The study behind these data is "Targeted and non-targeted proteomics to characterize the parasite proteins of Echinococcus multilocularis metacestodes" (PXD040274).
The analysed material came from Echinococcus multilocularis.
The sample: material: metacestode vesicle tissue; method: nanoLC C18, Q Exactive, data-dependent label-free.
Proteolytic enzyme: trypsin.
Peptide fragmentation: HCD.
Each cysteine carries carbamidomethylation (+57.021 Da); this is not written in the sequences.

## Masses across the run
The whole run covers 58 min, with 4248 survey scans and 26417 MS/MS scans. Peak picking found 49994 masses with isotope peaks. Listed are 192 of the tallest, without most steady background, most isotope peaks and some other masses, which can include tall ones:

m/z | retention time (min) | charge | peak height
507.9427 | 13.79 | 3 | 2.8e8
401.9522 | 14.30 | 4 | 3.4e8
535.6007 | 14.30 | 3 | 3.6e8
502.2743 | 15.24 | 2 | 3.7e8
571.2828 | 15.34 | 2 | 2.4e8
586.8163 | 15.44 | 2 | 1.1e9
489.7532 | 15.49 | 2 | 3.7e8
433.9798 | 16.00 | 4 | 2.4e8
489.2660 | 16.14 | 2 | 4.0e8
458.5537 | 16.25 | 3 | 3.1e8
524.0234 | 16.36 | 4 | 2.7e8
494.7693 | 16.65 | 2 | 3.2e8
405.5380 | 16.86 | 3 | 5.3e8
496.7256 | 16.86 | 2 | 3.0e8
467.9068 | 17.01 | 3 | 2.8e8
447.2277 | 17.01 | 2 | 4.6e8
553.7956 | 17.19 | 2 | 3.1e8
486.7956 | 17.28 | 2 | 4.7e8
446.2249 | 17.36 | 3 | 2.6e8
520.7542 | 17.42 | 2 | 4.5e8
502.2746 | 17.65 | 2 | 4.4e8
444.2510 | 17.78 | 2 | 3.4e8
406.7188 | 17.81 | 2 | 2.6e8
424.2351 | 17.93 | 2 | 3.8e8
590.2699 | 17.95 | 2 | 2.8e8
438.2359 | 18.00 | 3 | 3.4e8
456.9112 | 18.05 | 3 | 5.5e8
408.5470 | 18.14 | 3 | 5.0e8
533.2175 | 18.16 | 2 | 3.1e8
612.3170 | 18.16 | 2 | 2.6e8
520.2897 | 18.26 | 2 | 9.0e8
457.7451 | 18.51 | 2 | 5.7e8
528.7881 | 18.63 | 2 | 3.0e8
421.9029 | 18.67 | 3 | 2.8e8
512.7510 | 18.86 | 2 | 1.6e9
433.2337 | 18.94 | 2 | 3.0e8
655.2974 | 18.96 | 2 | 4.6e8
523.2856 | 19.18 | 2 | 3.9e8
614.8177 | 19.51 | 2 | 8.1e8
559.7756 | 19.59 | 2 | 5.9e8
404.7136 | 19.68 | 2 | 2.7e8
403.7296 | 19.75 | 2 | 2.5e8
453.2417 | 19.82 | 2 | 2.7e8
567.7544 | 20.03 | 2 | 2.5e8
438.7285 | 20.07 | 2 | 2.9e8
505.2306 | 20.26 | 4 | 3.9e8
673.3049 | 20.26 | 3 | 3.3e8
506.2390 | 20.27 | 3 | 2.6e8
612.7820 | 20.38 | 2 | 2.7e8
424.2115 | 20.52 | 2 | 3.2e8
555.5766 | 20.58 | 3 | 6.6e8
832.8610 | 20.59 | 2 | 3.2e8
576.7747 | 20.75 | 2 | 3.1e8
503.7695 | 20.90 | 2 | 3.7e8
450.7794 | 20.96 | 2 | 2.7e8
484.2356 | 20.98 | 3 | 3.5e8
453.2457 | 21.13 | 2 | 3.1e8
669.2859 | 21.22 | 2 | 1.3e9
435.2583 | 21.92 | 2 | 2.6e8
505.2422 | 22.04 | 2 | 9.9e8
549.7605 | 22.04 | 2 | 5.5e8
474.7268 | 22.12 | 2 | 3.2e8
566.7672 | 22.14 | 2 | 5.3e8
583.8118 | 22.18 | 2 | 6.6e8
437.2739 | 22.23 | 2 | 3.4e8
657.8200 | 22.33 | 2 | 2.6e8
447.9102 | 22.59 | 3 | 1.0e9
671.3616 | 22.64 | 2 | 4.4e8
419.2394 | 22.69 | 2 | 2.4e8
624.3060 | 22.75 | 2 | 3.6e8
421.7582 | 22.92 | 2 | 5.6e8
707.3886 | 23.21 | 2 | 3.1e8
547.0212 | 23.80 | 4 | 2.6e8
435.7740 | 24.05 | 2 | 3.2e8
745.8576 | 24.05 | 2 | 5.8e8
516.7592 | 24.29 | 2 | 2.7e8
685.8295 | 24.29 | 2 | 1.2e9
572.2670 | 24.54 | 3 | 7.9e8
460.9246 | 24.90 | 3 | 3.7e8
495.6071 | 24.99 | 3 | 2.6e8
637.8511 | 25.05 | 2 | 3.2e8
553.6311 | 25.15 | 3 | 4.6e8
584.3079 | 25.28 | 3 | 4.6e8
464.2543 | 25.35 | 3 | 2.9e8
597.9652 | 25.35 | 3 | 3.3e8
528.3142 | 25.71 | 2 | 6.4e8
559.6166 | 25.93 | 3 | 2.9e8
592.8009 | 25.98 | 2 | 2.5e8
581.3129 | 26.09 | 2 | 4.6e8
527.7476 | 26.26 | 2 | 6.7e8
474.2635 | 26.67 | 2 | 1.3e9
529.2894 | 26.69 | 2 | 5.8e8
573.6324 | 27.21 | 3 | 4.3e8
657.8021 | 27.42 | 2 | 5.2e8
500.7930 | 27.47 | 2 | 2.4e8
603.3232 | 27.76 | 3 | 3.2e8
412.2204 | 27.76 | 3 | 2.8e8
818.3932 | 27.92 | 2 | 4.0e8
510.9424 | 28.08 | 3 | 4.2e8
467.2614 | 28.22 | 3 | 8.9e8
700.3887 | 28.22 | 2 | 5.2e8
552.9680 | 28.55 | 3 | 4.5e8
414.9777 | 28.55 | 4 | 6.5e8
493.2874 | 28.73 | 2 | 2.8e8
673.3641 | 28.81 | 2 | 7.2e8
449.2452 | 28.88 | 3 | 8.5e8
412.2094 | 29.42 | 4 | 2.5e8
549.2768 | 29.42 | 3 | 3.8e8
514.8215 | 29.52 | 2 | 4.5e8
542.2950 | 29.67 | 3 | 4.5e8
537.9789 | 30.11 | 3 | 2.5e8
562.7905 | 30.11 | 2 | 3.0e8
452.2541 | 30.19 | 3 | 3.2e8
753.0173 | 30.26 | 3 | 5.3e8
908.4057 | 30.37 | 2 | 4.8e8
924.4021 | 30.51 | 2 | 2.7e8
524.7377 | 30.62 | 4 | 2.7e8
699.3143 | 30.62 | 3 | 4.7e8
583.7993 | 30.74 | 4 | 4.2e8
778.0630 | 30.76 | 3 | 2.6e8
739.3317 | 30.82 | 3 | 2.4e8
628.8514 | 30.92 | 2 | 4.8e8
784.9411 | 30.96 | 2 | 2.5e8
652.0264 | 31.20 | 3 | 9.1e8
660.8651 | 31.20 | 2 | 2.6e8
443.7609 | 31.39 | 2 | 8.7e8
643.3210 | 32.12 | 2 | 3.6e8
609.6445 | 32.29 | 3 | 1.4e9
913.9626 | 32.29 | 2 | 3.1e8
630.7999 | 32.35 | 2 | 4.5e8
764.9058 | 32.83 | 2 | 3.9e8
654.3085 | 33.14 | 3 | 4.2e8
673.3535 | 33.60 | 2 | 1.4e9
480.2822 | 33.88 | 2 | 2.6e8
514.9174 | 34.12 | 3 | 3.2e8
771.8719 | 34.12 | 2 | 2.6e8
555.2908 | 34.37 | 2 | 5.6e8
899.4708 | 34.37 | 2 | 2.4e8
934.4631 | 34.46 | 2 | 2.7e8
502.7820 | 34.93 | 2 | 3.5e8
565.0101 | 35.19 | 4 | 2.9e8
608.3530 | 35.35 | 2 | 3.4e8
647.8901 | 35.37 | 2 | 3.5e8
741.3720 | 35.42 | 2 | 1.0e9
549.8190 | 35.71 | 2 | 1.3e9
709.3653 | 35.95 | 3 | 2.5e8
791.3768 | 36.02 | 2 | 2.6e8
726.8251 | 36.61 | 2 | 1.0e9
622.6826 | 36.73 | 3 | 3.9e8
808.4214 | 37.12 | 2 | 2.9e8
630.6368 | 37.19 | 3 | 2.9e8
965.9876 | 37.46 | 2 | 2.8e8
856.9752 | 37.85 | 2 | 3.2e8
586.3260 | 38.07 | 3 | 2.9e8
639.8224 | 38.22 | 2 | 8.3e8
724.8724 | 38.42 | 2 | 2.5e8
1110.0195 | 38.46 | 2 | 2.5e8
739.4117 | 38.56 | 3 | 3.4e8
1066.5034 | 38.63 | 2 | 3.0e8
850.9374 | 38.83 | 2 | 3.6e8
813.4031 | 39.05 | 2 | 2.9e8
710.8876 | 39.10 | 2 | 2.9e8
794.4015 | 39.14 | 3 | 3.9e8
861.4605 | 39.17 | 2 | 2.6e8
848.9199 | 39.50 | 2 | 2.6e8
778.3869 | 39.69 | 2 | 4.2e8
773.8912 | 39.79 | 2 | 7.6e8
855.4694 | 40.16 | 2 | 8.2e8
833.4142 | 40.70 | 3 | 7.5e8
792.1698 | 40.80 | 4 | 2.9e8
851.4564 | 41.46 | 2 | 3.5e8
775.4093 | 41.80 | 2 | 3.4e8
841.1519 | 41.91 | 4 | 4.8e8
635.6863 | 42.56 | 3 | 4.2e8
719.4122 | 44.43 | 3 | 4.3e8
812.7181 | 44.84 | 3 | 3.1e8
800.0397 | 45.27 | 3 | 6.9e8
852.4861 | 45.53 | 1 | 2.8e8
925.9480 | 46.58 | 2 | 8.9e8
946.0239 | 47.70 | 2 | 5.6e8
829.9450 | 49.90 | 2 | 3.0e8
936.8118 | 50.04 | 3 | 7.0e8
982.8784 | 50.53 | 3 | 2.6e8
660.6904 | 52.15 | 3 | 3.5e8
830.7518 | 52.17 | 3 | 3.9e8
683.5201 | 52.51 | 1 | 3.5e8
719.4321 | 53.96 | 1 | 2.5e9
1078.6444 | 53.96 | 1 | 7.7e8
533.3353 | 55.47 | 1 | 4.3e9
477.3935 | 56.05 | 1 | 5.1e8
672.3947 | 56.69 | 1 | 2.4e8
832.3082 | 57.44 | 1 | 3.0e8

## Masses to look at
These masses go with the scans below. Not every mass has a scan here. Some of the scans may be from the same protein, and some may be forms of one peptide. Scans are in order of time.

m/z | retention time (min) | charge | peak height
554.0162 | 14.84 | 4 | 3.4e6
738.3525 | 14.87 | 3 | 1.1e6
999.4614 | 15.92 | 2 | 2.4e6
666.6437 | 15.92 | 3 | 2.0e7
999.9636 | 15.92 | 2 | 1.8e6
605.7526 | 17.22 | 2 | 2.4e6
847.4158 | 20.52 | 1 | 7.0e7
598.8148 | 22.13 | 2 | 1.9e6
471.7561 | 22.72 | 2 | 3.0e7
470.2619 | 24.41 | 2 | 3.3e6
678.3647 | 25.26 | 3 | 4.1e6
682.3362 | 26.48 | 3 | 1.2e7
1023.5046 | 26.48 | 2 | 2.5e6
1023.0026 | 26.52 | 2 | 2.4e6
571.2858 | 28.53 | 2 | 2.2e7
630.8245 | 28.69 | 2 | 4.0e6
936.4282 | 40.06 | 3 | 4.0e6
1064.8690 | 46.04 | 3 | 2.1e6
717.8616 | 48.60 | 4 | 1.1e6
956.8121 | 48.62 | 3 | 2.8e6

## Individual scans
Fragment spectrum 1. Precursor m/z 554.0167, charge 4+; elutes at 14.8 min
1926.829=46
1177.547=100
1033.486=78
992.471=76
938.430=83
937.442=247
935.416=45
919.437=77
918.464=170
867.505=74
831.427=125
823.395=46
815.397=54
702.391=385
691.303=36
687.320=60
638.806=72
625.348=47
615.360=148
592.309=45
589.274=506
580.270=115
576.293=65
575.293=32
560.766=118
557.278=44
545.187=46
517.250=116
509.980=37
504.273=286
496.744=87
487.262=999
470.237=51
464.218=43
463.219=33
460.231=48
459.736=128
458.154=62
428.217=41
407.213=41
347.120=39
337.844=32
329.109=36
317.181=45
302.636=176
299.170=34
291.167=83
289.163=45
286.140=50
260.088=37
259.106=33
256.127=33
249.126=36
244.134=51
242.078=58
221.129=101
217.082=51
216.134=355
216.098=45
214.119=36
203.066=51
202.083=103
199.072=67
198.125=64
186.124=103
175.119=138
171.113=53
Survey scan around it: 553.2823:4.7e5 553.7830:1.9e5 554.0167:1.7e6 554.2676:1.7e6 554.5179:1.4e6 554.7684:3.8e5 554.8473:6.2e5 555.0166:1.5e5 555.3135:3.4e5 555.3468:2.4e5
What it could be:
#1 SKTFQSGSNVGSDSESKPTNR [very strong, 99%]
Annotation: 175.119 y1, 289.163 y2, 487.262 y4, 244.134 y4^2+, 615.360 y5, 702.391 y6, 831.427 y7, 918.464 y8, 459.736 y8^2+, 1033.486 y9, 517.250 y9^2+, 560.766 y10^2+, 1177.547 y11, 589.274 y11^2+, 638.806 y12^2+, 464.218 y13^3+, 216.134 b2, 317.181 b3, 592.309 b5, 823.395 b8, 937.442 b9, 470.237 y4-NH3, 407.213 y7-H2O^2+, 580.270 y11-H2O^2+, 687.320 y13-NH3^2+, 198.125 b2-H2O, 299.170 b3-H2O, 919.437 b9-H2O, 186.124 internal-NV-CO, 199.072 internal-SE-H2O, 202.083 internal-SN, 203.066 internal-SD, 214.119 internal-NV, 216.098 internal-QS, 217.082 internal-SE, 221.129 internal-TF-CO, 242.078 internal-GSD-H2O, 249.126 internal-TF, 260.088 internal-GSD, 347.120 internal-GSDS

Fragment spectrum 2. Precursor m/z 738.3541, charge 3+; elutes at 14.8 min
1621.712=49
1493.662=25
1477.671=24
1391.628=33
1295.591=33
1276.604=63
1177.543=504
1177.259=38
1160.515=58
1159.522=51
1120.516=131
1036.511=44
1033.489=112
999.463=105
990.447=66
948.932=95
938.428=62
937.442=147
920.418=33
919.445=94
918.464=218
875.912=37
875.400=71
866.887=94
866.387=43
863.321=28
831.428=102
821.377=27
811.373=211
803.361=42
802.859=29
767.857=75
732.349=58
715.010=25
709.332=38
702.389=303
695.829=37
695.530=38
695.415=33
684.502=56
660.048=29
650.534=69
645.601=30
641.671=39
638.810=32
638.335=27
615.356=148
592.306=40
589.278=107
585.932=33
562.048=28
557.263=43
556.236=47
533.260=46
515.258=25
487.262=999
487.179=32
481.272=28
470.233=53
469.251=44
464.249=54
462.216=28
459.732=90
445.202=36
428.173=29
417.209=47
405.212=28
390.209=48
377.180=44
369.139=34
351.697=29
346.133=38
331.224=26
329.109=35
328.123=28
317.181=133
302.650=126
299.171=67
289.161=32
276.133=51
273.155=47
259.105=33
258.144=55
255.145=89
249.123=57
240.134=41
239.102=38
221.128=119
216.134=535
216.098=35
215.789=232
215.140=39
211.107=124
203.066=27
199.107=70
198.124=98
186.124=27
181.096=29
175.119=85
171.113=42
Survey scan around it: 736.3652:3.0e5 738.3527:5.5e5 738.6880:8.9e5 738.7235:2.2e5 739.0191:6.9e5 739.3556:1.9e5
Same neutral mass as scan 1, in a different charge state and at about the same time. Shared peaks include that scan's y6, y7, y8, y8^2+, y9, y11, y11^2+ and y12^2+.
What it could be:
#1 SKTFQSGSNVGSDSESKPTNR [very strong, 99%]
Annotation: 175.119 y1, 289.161 y2, 390.209 y3, 487.262 y4, 615.356 y5, 702.389 y6, 351.697 y6^2+, 831.428 y7, 918.464 y8, 459.732 y8^2+, 1033.489 y9, 1120.516 y10, 1177.543 y11, 589.278 y11^2+, 1276.604 y12, 638.810 y12^2+, 695.829 y13^2+, 1477.671 y14, 767.857 y15^2+, 811.373 y16^2+, 875.400 y17^2+, 948.932 y18^2+, 999.463 y19^2+, 216.134 b2, 317.181 b3, 464.249 b4, 592.306 b5, 937.442 b9, 1036.511 b10, 1295.591 b13, 469.251 y4-H2O, 470.233 y4-NH3, 1159.522 y11-H2O, 1160.515 y11-NH3, 802.859 y16-NH3^2+, 866.387 y17-H2O^2+, 866.887 y17-NH3^2+, 990.447 y19-H2O^2+, 198.124 b2-H2O, 199.107 b2-NH3, 299.171 b3-H2O, 920.418 b9-NH3, 1493.662 b15-H2O, 732.349 parent-H2O^3+, 203.066 internal-SD, 216.098 internal-QS, 221.128 internal-TF-CO, 249.123 internal-TF, 259.105 internal-GSN, 276.133 internal-FQ, 346.133 internal-SGSN, 377.180 internal-TFQ, 803.361 y16-NH3^2+ isotope

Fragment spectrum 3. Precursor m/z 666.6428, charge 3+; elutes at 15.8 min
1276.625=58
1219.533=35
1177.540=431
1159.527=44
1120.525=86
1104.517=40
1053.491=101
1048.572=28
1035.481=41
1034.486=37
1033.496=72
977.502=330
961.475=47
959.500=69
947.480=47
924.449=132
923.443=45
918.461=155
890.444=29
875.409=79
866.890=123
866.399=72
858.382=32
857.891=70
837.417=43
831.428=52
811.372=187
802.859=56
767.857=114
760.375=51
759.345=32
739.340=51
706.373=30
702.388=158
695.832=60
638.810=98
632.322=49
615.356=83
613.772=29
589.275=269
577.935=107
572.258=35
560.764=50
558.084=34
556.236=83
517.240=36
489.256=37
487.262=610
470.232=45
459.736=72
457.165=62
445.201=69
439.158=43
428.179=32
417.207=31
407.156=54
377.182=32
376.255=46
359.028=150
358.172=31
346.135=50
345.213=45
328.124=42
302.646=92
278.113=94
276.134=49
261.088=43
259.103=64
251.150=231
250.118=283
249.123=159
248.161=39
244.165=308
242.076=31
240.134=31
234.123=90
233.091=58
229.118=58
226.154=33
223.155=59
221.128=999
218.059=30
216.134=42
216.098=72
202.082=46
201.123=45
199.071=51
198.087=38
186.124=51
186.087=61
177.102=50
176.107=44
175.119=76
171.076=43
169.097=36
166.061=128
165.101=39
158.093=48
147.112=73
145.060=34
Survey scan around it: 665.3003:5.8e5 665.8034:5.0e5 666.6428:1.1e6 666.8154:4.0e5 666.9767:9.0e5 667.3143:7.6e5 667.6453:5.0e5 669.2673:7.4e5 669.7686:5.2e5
Against scan 1, the neutral mass is about 215.13 Da lighter. Shared peaks include scan 1's y7, y8, y8^2+, y9, y10^2+, y11, y11^2+ and y12^2+. Moved by the same mass: that scan's b5 to 377.182 (b3 here).
What it could be:
#1 TFQSGSNVGSDSESKPTNR [very strong, 99%]
Annotation: 175.119 y1, 487.262 y4, 615.356 y5, 702.388 y6, 831.428 y7, 918.461 y8, 459.736 y8^2+, 1033.496 y9, 1120.525 y10, 560.764 y10^2+, 1177.540 y11, 589.275 y11^2+, 638.810 y12^2+, 695.832 y13^2+, 739.340 y14^2+, 767.857 y15^2+, 811.372 y16^2+, 875.409 y17^2+, 249.123 b2, 377.182 b3, 158.093 y1-NH3, 470.232 y4-NH3, 1159.527 y11-H2O, 759.345 y15-NH3^2+, 802.859 y16-NH3^2+, 866.399 y17-H2O^2+, 866.890 y17-NH3^2+, 221.128 a2, 145.060 internal-SG, 198.087 internal-QS-H2O, 202.082 internal-SN, 216.098 internal-QS, 216.134 internal-SK, 226.154 internal-KP, 259.103 internal-GSN, 276.134 internal-FQ, 346.135 internal-SGSN, 358.172 internal-GSNV

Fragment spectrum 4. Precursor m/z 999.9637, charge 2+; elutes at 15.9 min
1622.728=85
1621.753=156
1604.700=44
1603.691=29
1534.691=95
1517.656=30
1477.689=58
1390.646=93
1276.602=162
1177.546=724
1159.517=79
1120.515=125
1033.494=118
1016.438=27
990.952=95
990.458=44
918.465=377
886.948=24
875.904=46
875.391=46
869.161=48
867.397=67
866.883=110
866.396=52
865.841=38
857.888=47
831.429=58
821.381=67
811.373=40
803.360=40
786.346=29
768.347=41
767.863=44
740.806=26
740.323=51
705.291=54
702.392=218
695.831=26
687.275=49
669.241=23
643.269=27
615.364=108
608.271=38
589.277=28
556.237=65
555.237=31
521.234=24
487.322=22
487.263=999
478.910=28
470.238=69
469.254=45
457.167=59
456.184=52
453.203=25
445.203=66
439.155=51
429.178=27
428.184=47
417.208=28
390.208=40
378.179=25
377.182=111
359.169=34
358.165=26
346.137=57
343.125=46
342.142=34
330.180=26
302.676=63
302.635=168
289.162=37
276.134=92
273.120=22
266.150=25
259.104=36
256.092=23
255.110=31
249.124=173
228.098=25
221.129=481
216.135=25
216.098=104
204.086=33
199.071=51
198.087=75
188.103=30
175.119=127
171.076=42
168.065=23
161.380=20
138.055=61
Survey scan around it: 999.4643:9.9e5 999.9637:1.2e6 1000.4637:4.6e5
What it could be:
#1 TFQSGSNVGSDSESKPTNR with an M+1 precursor [very strong, 99%]
Annotation: 175.119 y1, 289.162 y2, 390.208 y3, 487.263 y4, 615.364 y5, 702.392 y6, 831.429 y7, 918.465 y8, 1033.494 y9, 1120.515 y10, 1177.546 y11, 589.277 y11^2+, 1276.602 y12, 1390.646 y13, 695.831 y13^2+, 1477.689 y14, 1534.691 y15, 767.863 y15^2+, 1621.753 y16, 811.373 y16^2+, 875.391 y17^2+, 249.124 b2, 377.182 b3, 521.234 b5, 608.271 b6, 821.381 b8, 469.254 y4-H2O, 470.238 y4-NH3, 1159.517 y11-H2O, 1604.700 y16-NH3, 866.396 y17-H2O^2+, 866.883 y17-NH3^2+, 359.169 b3-H2O, 705.291 b7-NH3, 803.360 b8-H2O, 221.129 a2, 990.458 parent-H2O^2+, 990.952 parent-NH3^2+, 188.103 internal-QS-CO, 198.087 internal-QS-H2O, 216.098 internal-QS, 216.135 internal-SK, 255.110 internal-QSG-H2O, 259.104 internal-GSN, 273.120 internal-QSG, 276.134 internal-FQ, 346.137 internal-SGSN

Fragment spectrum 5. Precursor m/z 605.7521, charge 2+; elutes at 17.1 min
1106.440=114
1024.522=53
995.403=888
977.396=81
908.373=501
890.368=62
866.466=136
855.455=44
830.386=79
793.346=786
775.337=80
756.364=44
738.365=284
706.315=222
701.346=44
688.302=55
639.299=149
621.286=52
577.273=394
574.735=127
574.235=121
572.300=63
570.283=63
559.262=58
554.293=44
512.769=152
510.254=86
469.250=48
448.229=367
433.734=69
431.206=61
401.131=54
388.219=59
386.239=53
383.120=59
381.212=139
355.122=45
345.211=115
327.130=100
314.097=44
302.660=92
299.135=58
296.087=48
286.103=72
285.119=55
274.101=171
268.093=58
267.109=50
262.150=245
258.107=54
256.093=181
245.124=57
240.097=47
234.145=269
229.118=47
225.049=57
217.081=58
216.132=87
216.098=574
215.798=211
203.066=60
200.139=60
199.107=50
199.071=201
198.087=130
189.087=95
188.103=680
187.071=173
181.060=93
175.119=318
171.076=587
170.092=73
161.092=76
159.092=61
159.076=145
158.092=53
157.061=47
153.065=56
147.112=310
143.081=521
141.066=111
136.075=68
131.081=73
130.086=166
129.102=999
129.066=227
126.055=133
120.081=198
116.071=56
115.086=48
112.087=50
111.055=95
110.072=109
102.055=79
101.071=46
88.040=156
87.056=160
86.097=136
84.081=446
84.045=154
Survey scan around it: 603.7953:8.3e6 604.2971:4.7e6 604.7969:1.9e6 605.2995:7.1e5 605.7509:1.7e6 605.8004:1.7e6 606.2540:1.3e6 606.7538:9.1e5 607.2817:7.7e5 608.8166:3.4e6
What it could be:
#1 NTSDSEEWSR [very strong, 99%]
Annotation: 175.119 y1, 262.150 y2, 448.229 y3, 577.273 y4, 706.315 y5, 793.346 y6, 908.373 y7, 995.403 y8, 216.098 b2, 158.092 y1-NH3, 245.124 y2-NH3, 431.206 y3-NH3, 559.262 y4-H2O, 688.302 y5-H2O, 775.337 y6-H2O, 890.368 y7-H2O, 977.396 y8-H2O, 198.087 b2-H2O, 199.071 b2-NH3, 285.119 b3-H2O, 286.103 b3-NH3, 401.131 b4-NH3, 87.056 a1, 188.103 a2, 84.045 immonium E-H2O, 88.040 immonium D, 102.055 immonium E, 112.087 immonium R-NH3, 159.092 immonium W
Further peaks fit a co-eluting peptide: ADSAKVEEFSK, charge 2, m/z 605.80; its peaks: 147.112 y1, 187.071 b2, 234.145 y2, 274.101 b3, 381.212 y3, 510.254 y4, 572.300 b6, 639.299 y5, 701.346 b7, 738.365 y6, 830.386 b8, 866.466 y7, 1024.522 y9

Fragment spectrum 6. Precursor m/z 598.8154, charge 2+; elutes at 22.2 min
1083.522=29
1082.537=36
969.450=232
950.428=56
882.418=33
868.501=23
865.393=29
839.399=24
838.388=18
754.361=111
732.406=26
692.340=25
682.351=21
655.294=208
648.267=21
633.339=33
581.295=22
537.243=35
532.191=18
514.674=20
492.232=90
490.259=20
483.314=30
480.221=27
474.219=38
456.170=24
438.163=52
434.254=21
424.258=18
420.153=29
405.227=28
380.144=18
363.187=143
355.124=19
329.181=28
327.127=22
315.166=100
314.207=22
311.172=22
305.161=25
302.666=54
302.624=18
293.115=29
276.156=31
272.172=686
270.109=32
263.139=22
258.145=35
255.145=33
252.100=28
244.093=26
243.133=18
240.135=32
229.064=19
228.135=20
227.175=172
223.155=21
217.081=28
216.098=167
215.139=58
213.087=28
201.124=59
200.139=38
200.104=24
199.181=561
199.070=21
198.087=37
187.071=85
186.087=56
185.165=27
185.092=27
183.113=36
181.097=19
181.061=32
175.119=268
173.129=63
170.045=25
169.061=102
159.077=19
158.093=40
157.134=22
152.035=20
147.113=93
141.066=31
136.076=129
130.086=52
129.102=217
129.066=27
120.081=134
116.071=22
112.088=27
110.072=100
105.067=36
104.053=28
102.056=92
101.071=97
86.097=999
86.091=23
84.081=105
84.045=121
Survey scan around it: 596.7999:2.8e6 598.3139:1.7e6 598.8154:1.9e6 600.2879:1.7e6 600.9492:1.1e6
What it could be:
#1 ILSQVYESEK with an M+1 precursor [very strong, 99%]
Annotation: 147.113 y1, 276.156 y2, 363.187 y3, 492.232 y4, 655.294 y5, 754.361 y6, 882.418 y7, 969.450 y8, 1082.537 y9, 227.175 b2, 314.207 b3, 129.102 y1-H2O, 130.086 y1-NH3, 258.145 y2-H2O, 474.219 y4-H2O, 865.393 y7-NH3, 424.258 b4-H2O, 199.181 a2, 173.129 internal-LS-CO, 183.113 internal-LS-H2O, 198.087 internal-SQ-H2O, 199.070 internal-ES-H2O, 200.139 internal-QV-CO, 201.124 internal-LS, 216.098 internal-SQ, 217.081 internal-ES, 228.135 internal-QV, 263.139 internal-VY, 293.115 internal-YE, 311.172 internal-LSQ-H2O, 315.166 internal-SQV, 329.181 internal-LSQ, 380.144 internal-YES, 84.045 immonium E-H2O, 84.081 immonium K-NH3, 86.097 immonium L/I, 101.071 immonium Q, 102.056 immonium E, 136.076 immonium Y

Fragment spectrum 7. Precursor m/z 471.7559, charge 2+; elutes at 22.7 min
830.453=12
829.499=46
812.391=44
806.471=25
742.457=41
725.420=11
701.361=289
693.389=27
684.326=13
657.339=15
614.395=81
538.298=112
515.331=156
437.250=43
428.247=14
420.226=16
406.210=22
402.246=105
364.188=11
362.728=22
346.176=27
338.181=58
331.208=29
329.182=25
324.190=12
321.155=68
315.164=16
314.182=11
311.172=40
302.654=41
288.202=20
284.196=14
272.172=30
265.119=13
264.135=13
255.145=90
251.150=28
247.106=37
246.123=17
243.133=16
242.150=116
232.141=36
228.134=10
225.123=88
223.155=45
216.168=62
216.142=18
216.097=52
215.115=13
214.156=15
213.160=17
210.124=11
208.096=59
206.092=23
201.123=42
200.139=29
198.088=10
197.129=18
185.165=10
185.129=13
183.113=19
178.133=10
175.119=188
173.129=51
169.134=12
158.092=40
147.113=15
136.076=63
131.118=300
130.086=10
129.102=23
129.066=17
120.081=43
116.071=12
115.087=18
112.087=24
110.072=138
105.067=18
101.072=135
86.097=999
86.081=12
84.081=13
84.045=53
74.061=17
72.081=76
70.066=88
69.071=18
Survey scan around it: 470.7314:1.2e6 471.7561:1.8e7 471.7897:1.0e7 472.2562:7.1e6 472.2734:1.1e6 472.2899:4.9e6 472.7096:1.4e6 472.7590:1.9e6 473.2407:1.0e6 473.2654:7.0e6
What it could be:
#1 LQYTVYR [very strong, 99%]
Annotation: 175.119 y1, 338.181 y2, 437.250 y3, 538.298 y4, 701.361 y5, 242.150 b2, 158.092 y1-NH3, 321.155 y2-NH3, 420.226 y3-NH3, 812.391 y6-NH3, 406.210 y6-H2O^2+, 225.123 b2-NH3, 214.156 a2, 247.106 internal-YT-H2O, 265.119 internal-YT, 346.176 internal-YTV-H2O, 364.188 internal-YTV, 72.081 immonium V, 74.061 immonium T, 84.045 immonium Q-NH3, 86.097 immonium L/I, 101.072 immonium Q, 112.087 immonium R-NH3, 136.076 immonium Y
Further peaks fit a co-eluting peptide: ISQVIAVGR, charge 2, m/z 471.79; its peaks: 201.123 b2, 232.141 y2, 329.182 b3, 331.208 y3, 402.246 y4, 428.247 b4, 515.331 y5, 614.395 y6, 742.457 y7

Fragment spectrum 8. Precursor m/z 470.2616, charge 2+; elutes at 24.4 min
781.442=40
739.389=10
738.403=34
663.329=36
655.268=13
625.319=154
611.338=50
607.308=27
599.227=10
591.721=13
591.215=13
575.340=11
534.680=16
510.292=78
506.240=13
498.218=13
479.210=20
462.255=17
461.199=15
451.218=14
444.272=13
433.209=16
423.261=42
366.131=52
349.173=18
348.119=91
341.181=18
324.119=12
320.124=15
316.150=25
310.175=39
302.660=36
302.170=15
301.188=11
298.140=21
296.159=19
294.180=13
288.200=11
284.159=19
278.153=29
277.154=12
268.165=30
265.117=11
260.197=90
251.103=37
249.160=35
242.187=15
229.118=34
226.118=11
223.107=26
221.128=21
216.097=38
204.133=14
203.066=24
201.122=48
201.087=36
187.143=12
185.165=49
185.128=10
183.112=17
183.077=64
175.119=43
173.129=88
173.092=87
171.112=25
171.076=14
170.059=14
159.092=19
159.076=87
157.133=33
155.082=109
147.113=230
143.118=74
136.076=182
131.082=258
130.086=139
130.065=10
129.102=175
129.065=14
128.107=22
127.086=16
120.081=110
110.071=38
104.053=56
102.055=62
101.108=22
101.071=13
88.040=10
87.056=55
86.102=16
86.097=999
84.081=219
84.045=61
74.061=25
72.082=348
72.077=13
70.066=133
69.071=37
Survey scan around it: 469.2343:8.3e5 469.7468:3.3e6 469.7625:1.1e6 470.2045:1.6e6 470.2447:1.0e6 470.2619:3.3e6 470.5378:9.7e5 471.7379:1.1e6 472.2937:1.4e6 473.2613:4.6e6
What it could be:
#1 SAGITSLYK [very strong, 99%]
Annotation: 147.113 y1, 310.175 y2, 423.261 y3, 510.292 y4, 611.338 y5, 781.442 y7, 159.076 b2, 216.097 b3, 129.102 y1-H2O, 130.086 y1-NH3, 131.082 a2, 284.159 internal-ITS-H2O, 302.170 internal-ITS, 74.061 immonium T, 84.081 immonium K-NH3, 86.097 immonium L/I, 101.108 immonium K, 136.076 immonium Y

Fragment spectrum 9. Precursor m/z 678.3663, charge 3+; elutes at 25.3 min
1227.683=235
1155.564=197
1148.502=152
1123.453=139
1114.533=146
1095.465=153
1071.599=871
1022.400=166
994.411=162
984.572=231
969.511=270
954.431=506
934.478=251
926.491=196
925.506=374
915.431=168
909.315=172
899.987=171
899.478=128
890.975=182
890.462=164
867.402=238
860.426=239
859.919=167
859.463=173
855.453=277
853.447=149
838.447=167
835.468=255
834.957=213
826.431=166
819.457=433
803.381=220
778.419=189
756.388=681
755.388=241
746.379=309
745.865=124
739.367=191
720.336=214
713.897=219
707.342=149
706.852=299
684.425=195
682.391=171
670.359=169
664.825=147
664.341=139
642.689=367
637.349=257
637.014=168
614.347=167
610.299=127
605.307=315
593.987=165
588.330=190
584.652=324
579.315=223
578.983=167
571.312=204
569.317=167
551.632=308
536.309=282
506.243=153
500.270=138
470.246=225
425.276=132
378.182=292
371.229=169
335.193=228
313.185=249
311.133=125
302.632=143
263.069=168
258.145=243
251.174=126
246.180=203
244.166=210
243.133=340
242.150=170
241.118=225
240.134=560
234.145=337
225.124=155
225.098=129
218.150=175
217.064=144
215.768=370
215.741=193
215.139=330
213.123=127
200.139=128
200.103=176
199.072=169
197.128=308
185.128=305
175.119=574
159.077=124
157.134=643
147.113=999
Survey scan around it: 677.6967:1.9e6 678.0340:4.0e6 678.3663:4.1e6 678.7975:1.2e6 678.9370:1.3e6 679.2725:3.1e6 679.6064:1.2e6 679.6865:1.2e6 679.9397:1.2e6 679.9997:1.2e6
What it could be: not identified
Seems to contain ions of: M(+15.99)DNDMYTGHSFDVQCAK, charge 3, m/z 678.94; its peaks: 147.113 y1, 218.150 y2, 263.069 b2, 378.182 y3, 506.243 y4, 605.307 y5, 720.336 y6, 867.402 y7, 954.431 y8

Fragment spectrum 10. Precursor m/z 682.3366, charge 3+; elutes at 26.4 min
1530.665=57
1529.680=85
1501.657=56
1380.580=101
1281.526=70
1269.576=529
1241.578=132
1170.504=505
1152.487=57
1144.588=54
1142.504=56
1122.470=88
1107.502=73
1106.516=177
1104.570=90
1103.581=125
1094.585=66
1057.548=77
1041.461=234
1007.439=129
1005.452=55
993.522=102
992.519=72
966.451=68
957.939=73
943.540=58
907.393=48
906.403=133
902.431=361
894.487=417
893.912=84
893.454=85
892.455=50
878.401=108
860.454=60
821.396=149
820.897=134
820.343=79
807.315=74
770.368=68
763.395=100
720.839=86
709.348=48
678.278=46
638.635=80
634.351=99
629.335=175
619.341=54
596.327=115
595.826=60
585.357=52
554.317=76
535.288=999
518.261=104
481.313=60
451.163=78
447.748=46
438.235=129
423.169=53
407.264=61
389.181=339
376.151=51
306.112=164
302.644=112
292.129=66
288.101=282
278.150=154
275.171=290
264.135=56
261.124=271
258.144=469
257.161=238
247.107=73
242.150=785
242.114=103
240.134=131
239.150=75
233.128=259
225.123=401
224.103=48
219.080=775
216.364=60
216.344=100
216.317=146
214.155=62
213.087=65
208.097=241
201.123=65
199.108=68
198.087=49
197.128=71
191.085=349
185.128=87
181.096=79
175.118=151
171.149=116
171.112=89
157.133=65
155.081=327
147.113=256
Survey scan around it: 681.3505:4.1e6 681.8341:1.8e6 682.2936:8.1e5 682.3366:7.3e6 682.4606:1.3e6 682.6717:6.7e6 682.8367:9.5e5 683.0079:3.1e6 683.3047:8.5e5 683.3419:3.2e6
What it could be:
#1 LQYTVYRNEDEVPYQK [very strong, 99%]
Annotation: 147.113 y1, 275.171 y2, 438.235 y3, 535.288 y4, 634.351 y5, 763.395 y6, 720.839 y11^2+, 770.368 y12^2+, 820.897 y13^2+, 902.431 y14^2+, 966.451 y15^2+, 242.150 b2, 257.161 y2-H2O, 258.144 y2-NH3, 518.261 y4-NH3, 893.912 y14-NH3^2+, 957.939 y15-NH3^2+, 225.123 b2-NH3, 214.155 a2, 389.181 internal-PYQ, 821.396 y13^2+ isotope

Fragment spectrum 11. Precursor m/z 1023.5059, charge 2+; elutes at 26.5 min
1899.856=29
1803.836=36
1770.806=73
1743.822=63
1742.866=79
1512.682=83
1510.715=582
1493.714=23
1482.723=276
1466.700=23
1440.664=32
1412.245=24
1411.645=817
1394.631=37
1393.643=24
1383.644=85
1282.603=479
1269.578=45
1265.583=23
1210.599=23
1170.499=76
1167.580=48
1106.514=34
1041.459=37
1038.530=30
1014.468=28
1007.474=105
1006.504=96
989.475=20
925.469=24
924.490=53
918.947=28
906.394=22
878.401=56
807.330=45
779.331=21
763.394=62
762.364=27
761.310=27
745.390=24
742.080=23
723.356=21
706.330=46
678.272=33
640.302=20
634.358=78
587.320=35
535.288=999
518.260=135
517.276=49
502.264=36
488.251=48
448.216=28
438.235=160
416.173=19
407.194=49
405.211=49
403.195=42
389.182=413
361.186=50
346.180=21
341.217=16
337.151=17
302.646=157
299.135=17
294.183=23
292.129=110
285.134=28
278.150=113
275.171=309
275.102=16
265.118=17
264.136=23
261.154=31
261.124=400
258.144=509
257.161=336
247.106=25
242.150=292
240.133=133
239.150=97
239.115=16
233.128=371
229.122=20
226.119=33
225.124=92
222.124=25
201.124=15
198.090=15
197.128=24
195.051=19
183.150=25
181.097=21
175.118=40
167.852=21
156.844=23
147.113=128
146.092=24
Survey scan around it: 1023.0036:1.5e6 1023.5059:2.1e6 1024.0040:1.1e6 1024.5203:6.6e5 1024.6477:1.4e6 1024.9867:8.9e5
What it could be:
#1 LQYTVYRNEDEVPYQK with an M+1 precursor [very strong, 98%]
Annotation: 147.113 y1, 275.171 y2, 438.235 y3, 535.288 y4, 634.358 y5, 763.394 y6, 1007.474 y8, 1440.664 y11, 1803.836 y14, 242.150 b2, 405.211 b3, 924.490 b7, 1038.530 b8, 1167.580 b9, 1282.603 b10, 1411.645 b11, 706.330 b11^2+, 1510.715 b12, 1770.806 b14, 257.161 y2-H2O, 258.144 y2-NH3, 517.276 y4-H2O, 518.260 y4-NH3, 745.390 y6-H2O, 989.475 y8-H2O, 225.124 b2-NH3, 488.251 b4-H2O, 587.320 b5-H2O, 1265.583 b10-NH3, 1393.643 b11-H2O, 1394.631 b11-NH3, 1493.714 b12-NH3, 1383.644 a11, 1482.723 a12, 197.128 internal-VP, 201.124 internal-TV, 233.128 internal-PY-CO, 247.106 internal-YT-H2O, 261.124 internal-PY, 264.136 internal-QY-CO, 265.118 internal-YT, 292.129 internal-QY, 389.182 internal-PYQ

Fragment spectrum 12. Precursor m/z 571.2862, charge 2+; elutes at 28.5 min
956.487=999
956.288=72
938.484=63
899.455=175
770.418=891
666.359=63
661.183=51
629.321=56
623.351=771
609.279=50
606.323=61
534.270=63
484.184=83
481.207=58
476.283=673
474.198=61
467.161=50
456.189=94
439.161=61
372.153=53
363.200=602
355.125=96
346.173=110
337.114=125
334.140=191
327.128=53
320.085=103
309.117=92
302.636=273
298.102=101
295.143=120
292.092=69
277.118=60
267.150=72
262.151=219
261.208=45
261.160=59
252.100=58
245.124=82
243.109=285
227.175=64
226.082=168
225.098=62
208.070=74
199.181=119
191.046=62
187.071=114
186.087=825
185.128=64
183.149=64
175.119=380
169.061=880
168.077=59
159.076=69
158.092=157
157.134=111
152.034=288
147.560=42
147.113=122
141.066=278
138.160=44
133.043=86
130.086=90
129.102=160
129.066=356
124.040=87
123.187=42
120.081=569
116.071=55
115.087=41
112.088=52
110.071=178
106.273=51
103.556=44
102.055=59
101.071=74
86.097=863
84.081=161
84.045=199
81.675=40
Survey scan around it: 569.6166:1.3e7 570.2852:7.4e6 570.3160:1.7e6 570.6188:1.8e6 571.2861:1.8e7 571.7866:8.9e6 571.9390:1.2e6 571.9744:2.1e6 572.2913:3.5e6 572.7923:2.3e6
What it could be:
#1 GQGEFFITSR [very strong, 99%]
Annotation: 175.119 y1, 262.151 y2, 363.200 y3, 476.283 y4, 623.351 y5, 770.418 y6, 899.455 y7, 956.487 y8, 186.087 b2, 243.109 b3, 372.153 b4, 245.124 y2-NH3, 346.173 y3-NH3, 606.323 y5-NH3, 938.484 y8-H2O, 168.077 b2-H2O, 169.061 b2-NH3, 225.098 b3-H2O, 226.082 b3-NH3, 355.125 b4-NH3, 158.092 a2, 159.076 internal-GE-CO, 187.071 internal-GE, 261.160 internal-FI, 267.150 internal-FF-CO, 277.118 internal-EF, 295.143 internal-FF, 334.140 internal-GEF, 481.207 internal-GEFF, 84.045 immonium E-H2O, 86.097 immonium L/I, 101.071 immonium Q, 102.055 immonium E, 112.088 immonium R-NH3, 120.081 immonium F

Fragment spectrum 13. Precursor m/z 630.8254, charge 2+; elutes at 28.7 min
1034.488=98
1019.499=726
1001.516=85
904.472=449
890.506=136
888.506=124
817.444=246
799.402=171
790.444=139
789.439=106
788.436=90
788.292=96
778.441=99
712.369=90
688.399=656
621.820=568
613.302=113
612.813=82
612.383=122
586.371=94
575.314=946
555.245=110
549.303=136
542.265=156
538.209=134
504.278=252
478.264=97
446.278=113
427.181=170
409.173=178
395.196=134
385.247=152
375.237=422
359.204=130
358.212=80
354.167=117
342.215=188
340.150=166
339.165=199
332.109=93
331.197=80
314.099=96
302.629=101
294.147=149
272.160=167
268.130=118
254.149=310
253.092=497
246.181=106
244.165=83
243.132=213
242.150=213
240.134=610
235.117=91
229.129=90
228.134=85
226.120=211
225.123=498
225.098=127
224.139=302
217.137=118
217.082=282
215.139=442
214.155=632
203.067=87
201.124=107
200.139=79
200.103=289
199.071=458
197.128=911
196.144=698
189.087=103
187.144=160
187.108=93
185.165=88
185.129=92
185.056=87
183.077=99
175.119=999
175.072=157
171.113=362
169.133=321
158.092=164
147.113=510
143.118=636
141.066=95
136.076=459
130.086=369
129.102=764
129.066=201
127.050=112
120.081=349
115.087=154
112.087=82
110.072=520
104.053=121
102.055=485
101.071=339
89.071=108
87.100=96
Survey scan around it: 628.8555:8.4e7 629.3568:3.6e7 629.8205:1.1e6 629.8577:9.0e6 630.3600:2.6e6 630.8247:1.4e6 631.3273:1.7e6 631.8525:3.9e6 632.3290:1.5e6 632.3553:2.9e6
What it could be:
#1 QLDSEIAESIR [very strong, 99%]
Annotation: 175.119 y1, 375.237 y3, 504.278 y4, 575.314 y5, 688.399 y6, 817.444 y7, 904.472 y8, 1019.499 y9, 242.150 b2, 158.092 y1-NH3, 358.212 y3-NH3, 224.139 b2-H2O, 225.123 b2-NH3, 339.165 b3-H2O, 340.150 b3-NH3, 427.181 b4-NH3, 555.245 b5-H2O, 101.071 a1, 214.155 a2, 621.820 parent-H2O^2+, 314.099 internal-DSE-H2O, 332.109 internal-DSE, 102.055 immonium E, 112.087 immonium R-NH3

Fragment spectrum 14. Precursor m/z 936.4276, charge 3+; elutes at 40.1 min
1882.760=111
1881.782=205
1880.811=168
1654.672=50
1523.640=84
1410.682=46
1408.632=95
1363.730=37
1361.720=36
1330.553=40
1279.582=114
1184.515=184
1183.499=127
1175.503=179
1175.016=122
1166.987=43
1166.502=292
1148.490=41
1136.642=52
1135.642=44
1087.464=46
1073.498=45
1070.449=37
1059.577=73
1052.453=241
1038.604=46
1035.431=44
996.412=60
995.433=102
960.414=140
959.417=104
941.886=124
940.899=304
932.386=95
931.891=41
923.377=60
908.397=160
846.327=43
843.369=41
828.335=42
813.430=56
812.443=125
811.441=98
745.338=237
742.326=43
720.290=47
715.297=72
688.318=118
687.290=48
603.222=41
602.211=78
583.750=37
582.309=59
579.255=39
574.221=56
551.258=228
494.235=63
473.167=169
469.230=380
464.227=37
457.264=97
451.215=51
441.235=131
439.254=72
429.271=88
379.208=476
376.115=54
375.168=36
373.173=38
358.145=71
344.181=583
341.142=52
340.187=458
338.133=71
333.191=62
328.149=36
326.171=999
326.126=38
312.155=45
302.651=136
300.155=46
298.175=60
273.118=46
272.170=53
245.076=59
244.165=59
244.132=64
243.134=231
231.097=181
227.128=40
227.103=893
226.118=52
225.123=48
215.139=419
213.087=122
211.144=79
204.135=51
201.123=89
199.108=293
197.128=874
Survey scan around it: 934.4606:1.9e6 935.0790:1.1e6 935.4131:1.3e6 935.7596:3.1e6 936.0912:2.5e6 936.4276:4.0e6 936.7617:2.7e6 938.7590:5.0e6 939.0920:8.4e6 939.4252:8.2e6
What it could be:
#1 LTELPELEPEMDELNGSYGHGDGFR with an M+2 precursor [very strong, 99%]
Annotation: 379.208 y3, 494.235 y4, 551.258 y5, 688.318 y6, 745.338 y7, 373.173 y7^2+, 908.397 y8, 995.433 y9, 1052.453 y10, 1166.502 y11, 583.750 y11^2+, 1279.582 y12, 1408.632 y13, 1523.640 y14, 940.899 y17^2+, 1175.016 y21^2+, 215.139 b2, 344.181 b3, 457.264 b4, 1035.431 y10-NH3, 1148.490 y11-H2O, 931.891 y17-H2O^2+, 932.386 y17-NH3^2+, 996.412 y18-H2O^2+, 197.128 b2-H2O, 326.171 b3-H2O, 439.254 b4-H2O, 429.271 a4, 199.108 internal-PE-CO, 211.144 internal-LP, 213.087 internal-TE-H2O, 225.123 internal-EL-H2O, 227.103 internal-PE, 231.097 internal-TE, 243.134 internal-EL, 245.076 internal-DE, 340.187 internal-ELP, 358.145 internal-PEM, 376.115 internal-EMD, 441.235 internal-TELP, 469.230 internal-ELPE, 473.167 internal-PEMD, 602.211 internal-PEMDE, 715.297 internal-PEMDEL

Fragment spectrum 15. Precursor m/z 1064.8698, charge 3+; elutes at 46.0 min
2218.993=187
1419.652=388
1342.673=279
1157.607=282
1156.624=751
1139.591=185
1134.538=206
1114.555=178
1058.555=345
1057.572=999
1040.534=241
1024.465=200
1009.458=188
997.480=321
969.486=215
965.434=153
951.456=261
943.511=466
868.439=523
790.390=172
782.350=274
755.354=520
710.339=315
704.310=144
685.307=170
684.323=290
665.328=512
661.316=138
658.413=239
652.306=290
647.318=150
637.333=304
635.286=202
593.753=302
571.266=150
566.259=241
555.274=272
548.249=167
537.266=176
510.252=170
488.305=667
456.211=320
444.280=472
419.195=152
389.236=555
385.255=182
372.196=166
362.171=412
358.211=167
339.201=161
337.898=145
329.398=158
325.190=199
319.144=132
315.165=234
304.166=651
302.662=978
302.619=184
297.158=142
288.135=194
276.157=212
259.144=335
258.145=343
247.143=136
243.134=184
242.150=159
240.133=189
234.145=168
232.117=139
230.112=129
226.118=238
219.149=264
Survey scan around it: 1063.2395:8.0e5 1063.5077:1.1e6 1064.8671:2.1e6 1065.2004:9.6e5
What it could be:
#1 GFVFDVPDDKVEAIESTWVNGNNGIVLEK with an M+1 precursor [strong, 90%]
Annotation: 276.157 y2, 389.236 y3, 488.305 y4, 658.413 y6, 943.511 y9, 1057.572 y10, 1156.624 y11, 304.166 b3, 566.259 b5, 665.328 b6, 1419.652 b13, 710.339 b13^2+, 258.145 y2-H2O, 1040.534 y10-NH3, 1139.591 y11-NH3, 548.249 b5-H2O, 647.318 b6-H2O, 637.333 a6, 362.171 internal-VFD, 555.274 internal-PDDKV

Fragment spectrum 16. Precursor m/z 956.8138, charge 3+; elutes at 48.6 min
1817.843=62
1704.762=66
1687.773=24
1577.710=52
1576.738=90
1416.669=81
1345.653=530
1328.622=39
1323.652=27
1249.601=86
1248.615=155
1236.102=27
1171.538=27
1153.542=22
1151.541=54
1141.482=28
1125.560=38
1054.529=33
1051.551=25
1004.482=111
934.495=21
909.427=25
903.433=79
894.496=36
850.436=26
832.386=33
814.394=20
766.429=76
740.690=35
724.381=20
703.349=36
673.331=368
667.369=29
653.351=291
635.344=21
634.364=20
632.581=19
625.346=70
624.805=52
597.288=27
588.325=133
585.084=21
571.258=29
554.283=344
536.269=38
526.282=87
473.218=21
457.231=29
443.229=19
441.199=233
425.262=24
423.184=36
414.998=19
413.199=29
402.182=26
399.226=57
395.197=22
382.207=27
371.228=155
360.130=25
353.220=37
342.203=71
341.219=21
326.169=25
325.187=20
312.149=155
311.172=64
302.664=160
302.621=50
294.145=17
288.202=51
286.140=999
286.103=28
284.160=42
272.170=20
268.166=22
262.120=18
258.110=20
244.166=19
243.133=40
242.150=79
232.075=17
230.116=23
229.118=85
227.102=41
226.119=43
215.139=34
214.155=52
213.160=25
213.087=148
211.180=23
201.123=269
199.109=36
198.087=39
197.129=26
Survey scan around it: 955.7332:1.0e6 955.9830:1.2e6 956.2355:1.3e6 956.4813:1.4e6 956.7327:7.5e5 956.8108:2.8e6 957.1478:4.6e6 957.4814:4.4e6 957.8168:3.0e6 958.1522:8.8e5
What it could be:
#1 GLDIPDVELVIQCAPPFTAEDYIHR [very strong, 98%]
Annotation: 425.262 y3, 588.325 y4, 703.349 y5, 832.386 y6, 903.433 y7, 1004.482 y8, 1151.541 y9, 1248.615 y10, 624.805 y10^2+, 1345.653 y11, 673.331 y11^2+, 1416.669 y12, 1576.738 y13, 1704.762 y14, 1817.843 y15, 909.427 y15^2+, 286.140 b3, 399.226 b4, 1051.551 b10, 814.394 y6-H2O, 1328.622 y11-NH3, 1687.773 y14-NH3, 934.495 b9-H2O, 371.228 a4, 201.123 internal-LD-CO, 213.087 internal-PD, 213.160 internal-LV, 214.155 internal-IQ-CO, 215.139 internal-EL-CO, 229.118 internal-LD, 232.075 internal-CA, 242.150 internal-IQ, 243.133 internal-EL, 326.169 internal-DIP, 341.219 internal-VIQ, 342.203 internal-LDI, 402.182 internal-IQC, 441.199 internal-DIPD, 443.229 internal-PPFT, 457.231 internal-DVEL, 473.218 internal-IQCA, 554.283 internal-PDVEL, 653.351 internal-PDVELV

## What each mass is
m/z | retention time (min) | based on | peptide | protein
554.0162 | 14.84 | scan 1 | SKTFQSGSNVGSDSESKPTNR | Dynein light chain type 1 2 (A0A068YI72)
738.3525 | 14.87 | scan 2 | SKTFQSGSNVGSDSESKPTNR | Dynein light chain type 1 2 (A0A068YI72)
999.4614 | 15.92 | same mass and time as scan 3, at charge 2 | TFQSGSNVGSDSESKPTNR | Dynein light chain type 1 2 (A0A068YI72)
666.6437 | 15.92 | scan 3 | TFQSGSNVGSDSESKPTNR | Dynein light chain type 1 2 (A0A068YI72)
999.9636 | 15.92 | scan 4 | TFQSGSNVGSDSESKPTNR with an M+1 precursor | Dynein light chain type 1 2 (A0A068YI72)
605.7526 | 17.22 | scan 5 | NTSDSEEWSR | Dynein light chain type 1 2 (A0A068YI72)
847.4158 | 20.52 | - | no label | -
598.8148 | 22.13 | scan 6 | ILSQVYESEK with an M+1 precursor | DEAD Asp Glu Ala Asp box polypeptide 21 (A0A087VXE8)
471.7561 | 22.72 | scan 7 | LQYTVYR | Dynein light chain type 1 2 (A0A068YI72)
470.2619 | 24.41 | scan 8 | SAGITSLYK | DEAD Asp Glu Ala Asp box polypeptide 21 (A0A087VXE8)
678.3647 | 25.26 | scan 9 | no label | -
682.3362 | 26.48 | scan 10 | LQYTVYRNEDEVPYQK | Dynein light chain type 1 2 (A0A068YI72)
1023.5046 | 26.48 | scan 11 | LQYTVYRNEDEVPYQK with an M+1 precursor | Dynein light chain type 1 2 (A0A068YI72)
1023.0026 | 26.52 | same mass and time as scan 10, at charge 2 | LQYTVYRNEDEVPYQK | Dynein light chain type 1 2 (A0A068YI72)
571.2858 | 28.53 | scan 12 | GQGEFFITSR | Dynein light chain type 1 2 (A0A068YI72)
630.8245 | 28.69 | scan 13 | QLDSEIAESIR | DEAD Asp Glu Ala Asp box polypeptide 21 (A0A087VXE8)
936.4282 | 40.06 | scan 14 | LTELPELEPEMDELNGSYGHGDGFR with an M+2 precursor | DEAD Asp Glu Ala Asp box polypeptide 21 (A0A087VXE8)
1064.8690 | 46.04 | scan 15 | GFVFDVPDDKVEAIESTWVNGNNGIVLEK with an M+1 precursor | DEAD Asp Glu Ala Asp box polypeptide 21 (A0A087VXE8)
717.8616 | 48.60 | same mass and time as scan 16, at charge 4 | GLDIPDVELVIQCAPPFTAEDYIHR | DEAD Asp Glu Ala Asp box polypeptide 21 (A0A087VXE8)
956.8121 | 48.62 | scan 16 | GLDIPDVELVIQCAPPFTAEDYIHR | DEAD Asp Glu Ala Asp box polypeptide 21 (A0A087VXE8)

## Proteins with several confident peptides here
- Scans 1, 2, 3, 4, 5, 7, 10, 11 and 12: 6 peptides of Dynein light chain type 1 2 (EmuJ_000967000, A0A068YI72). These scans cover residues 7-26 and 38-74 of its 613 residues.
- Scans 6, 8, 13, 14, 15 and 16: 6 peptides of DEAD Asp Glu Ala Asp box polypeptide 21 (EmuJ_000068900, A0A087VXE8). These scans cover residues 21-29, 175-184, 318-342, 520-530 and 540-593 of its 662 residues.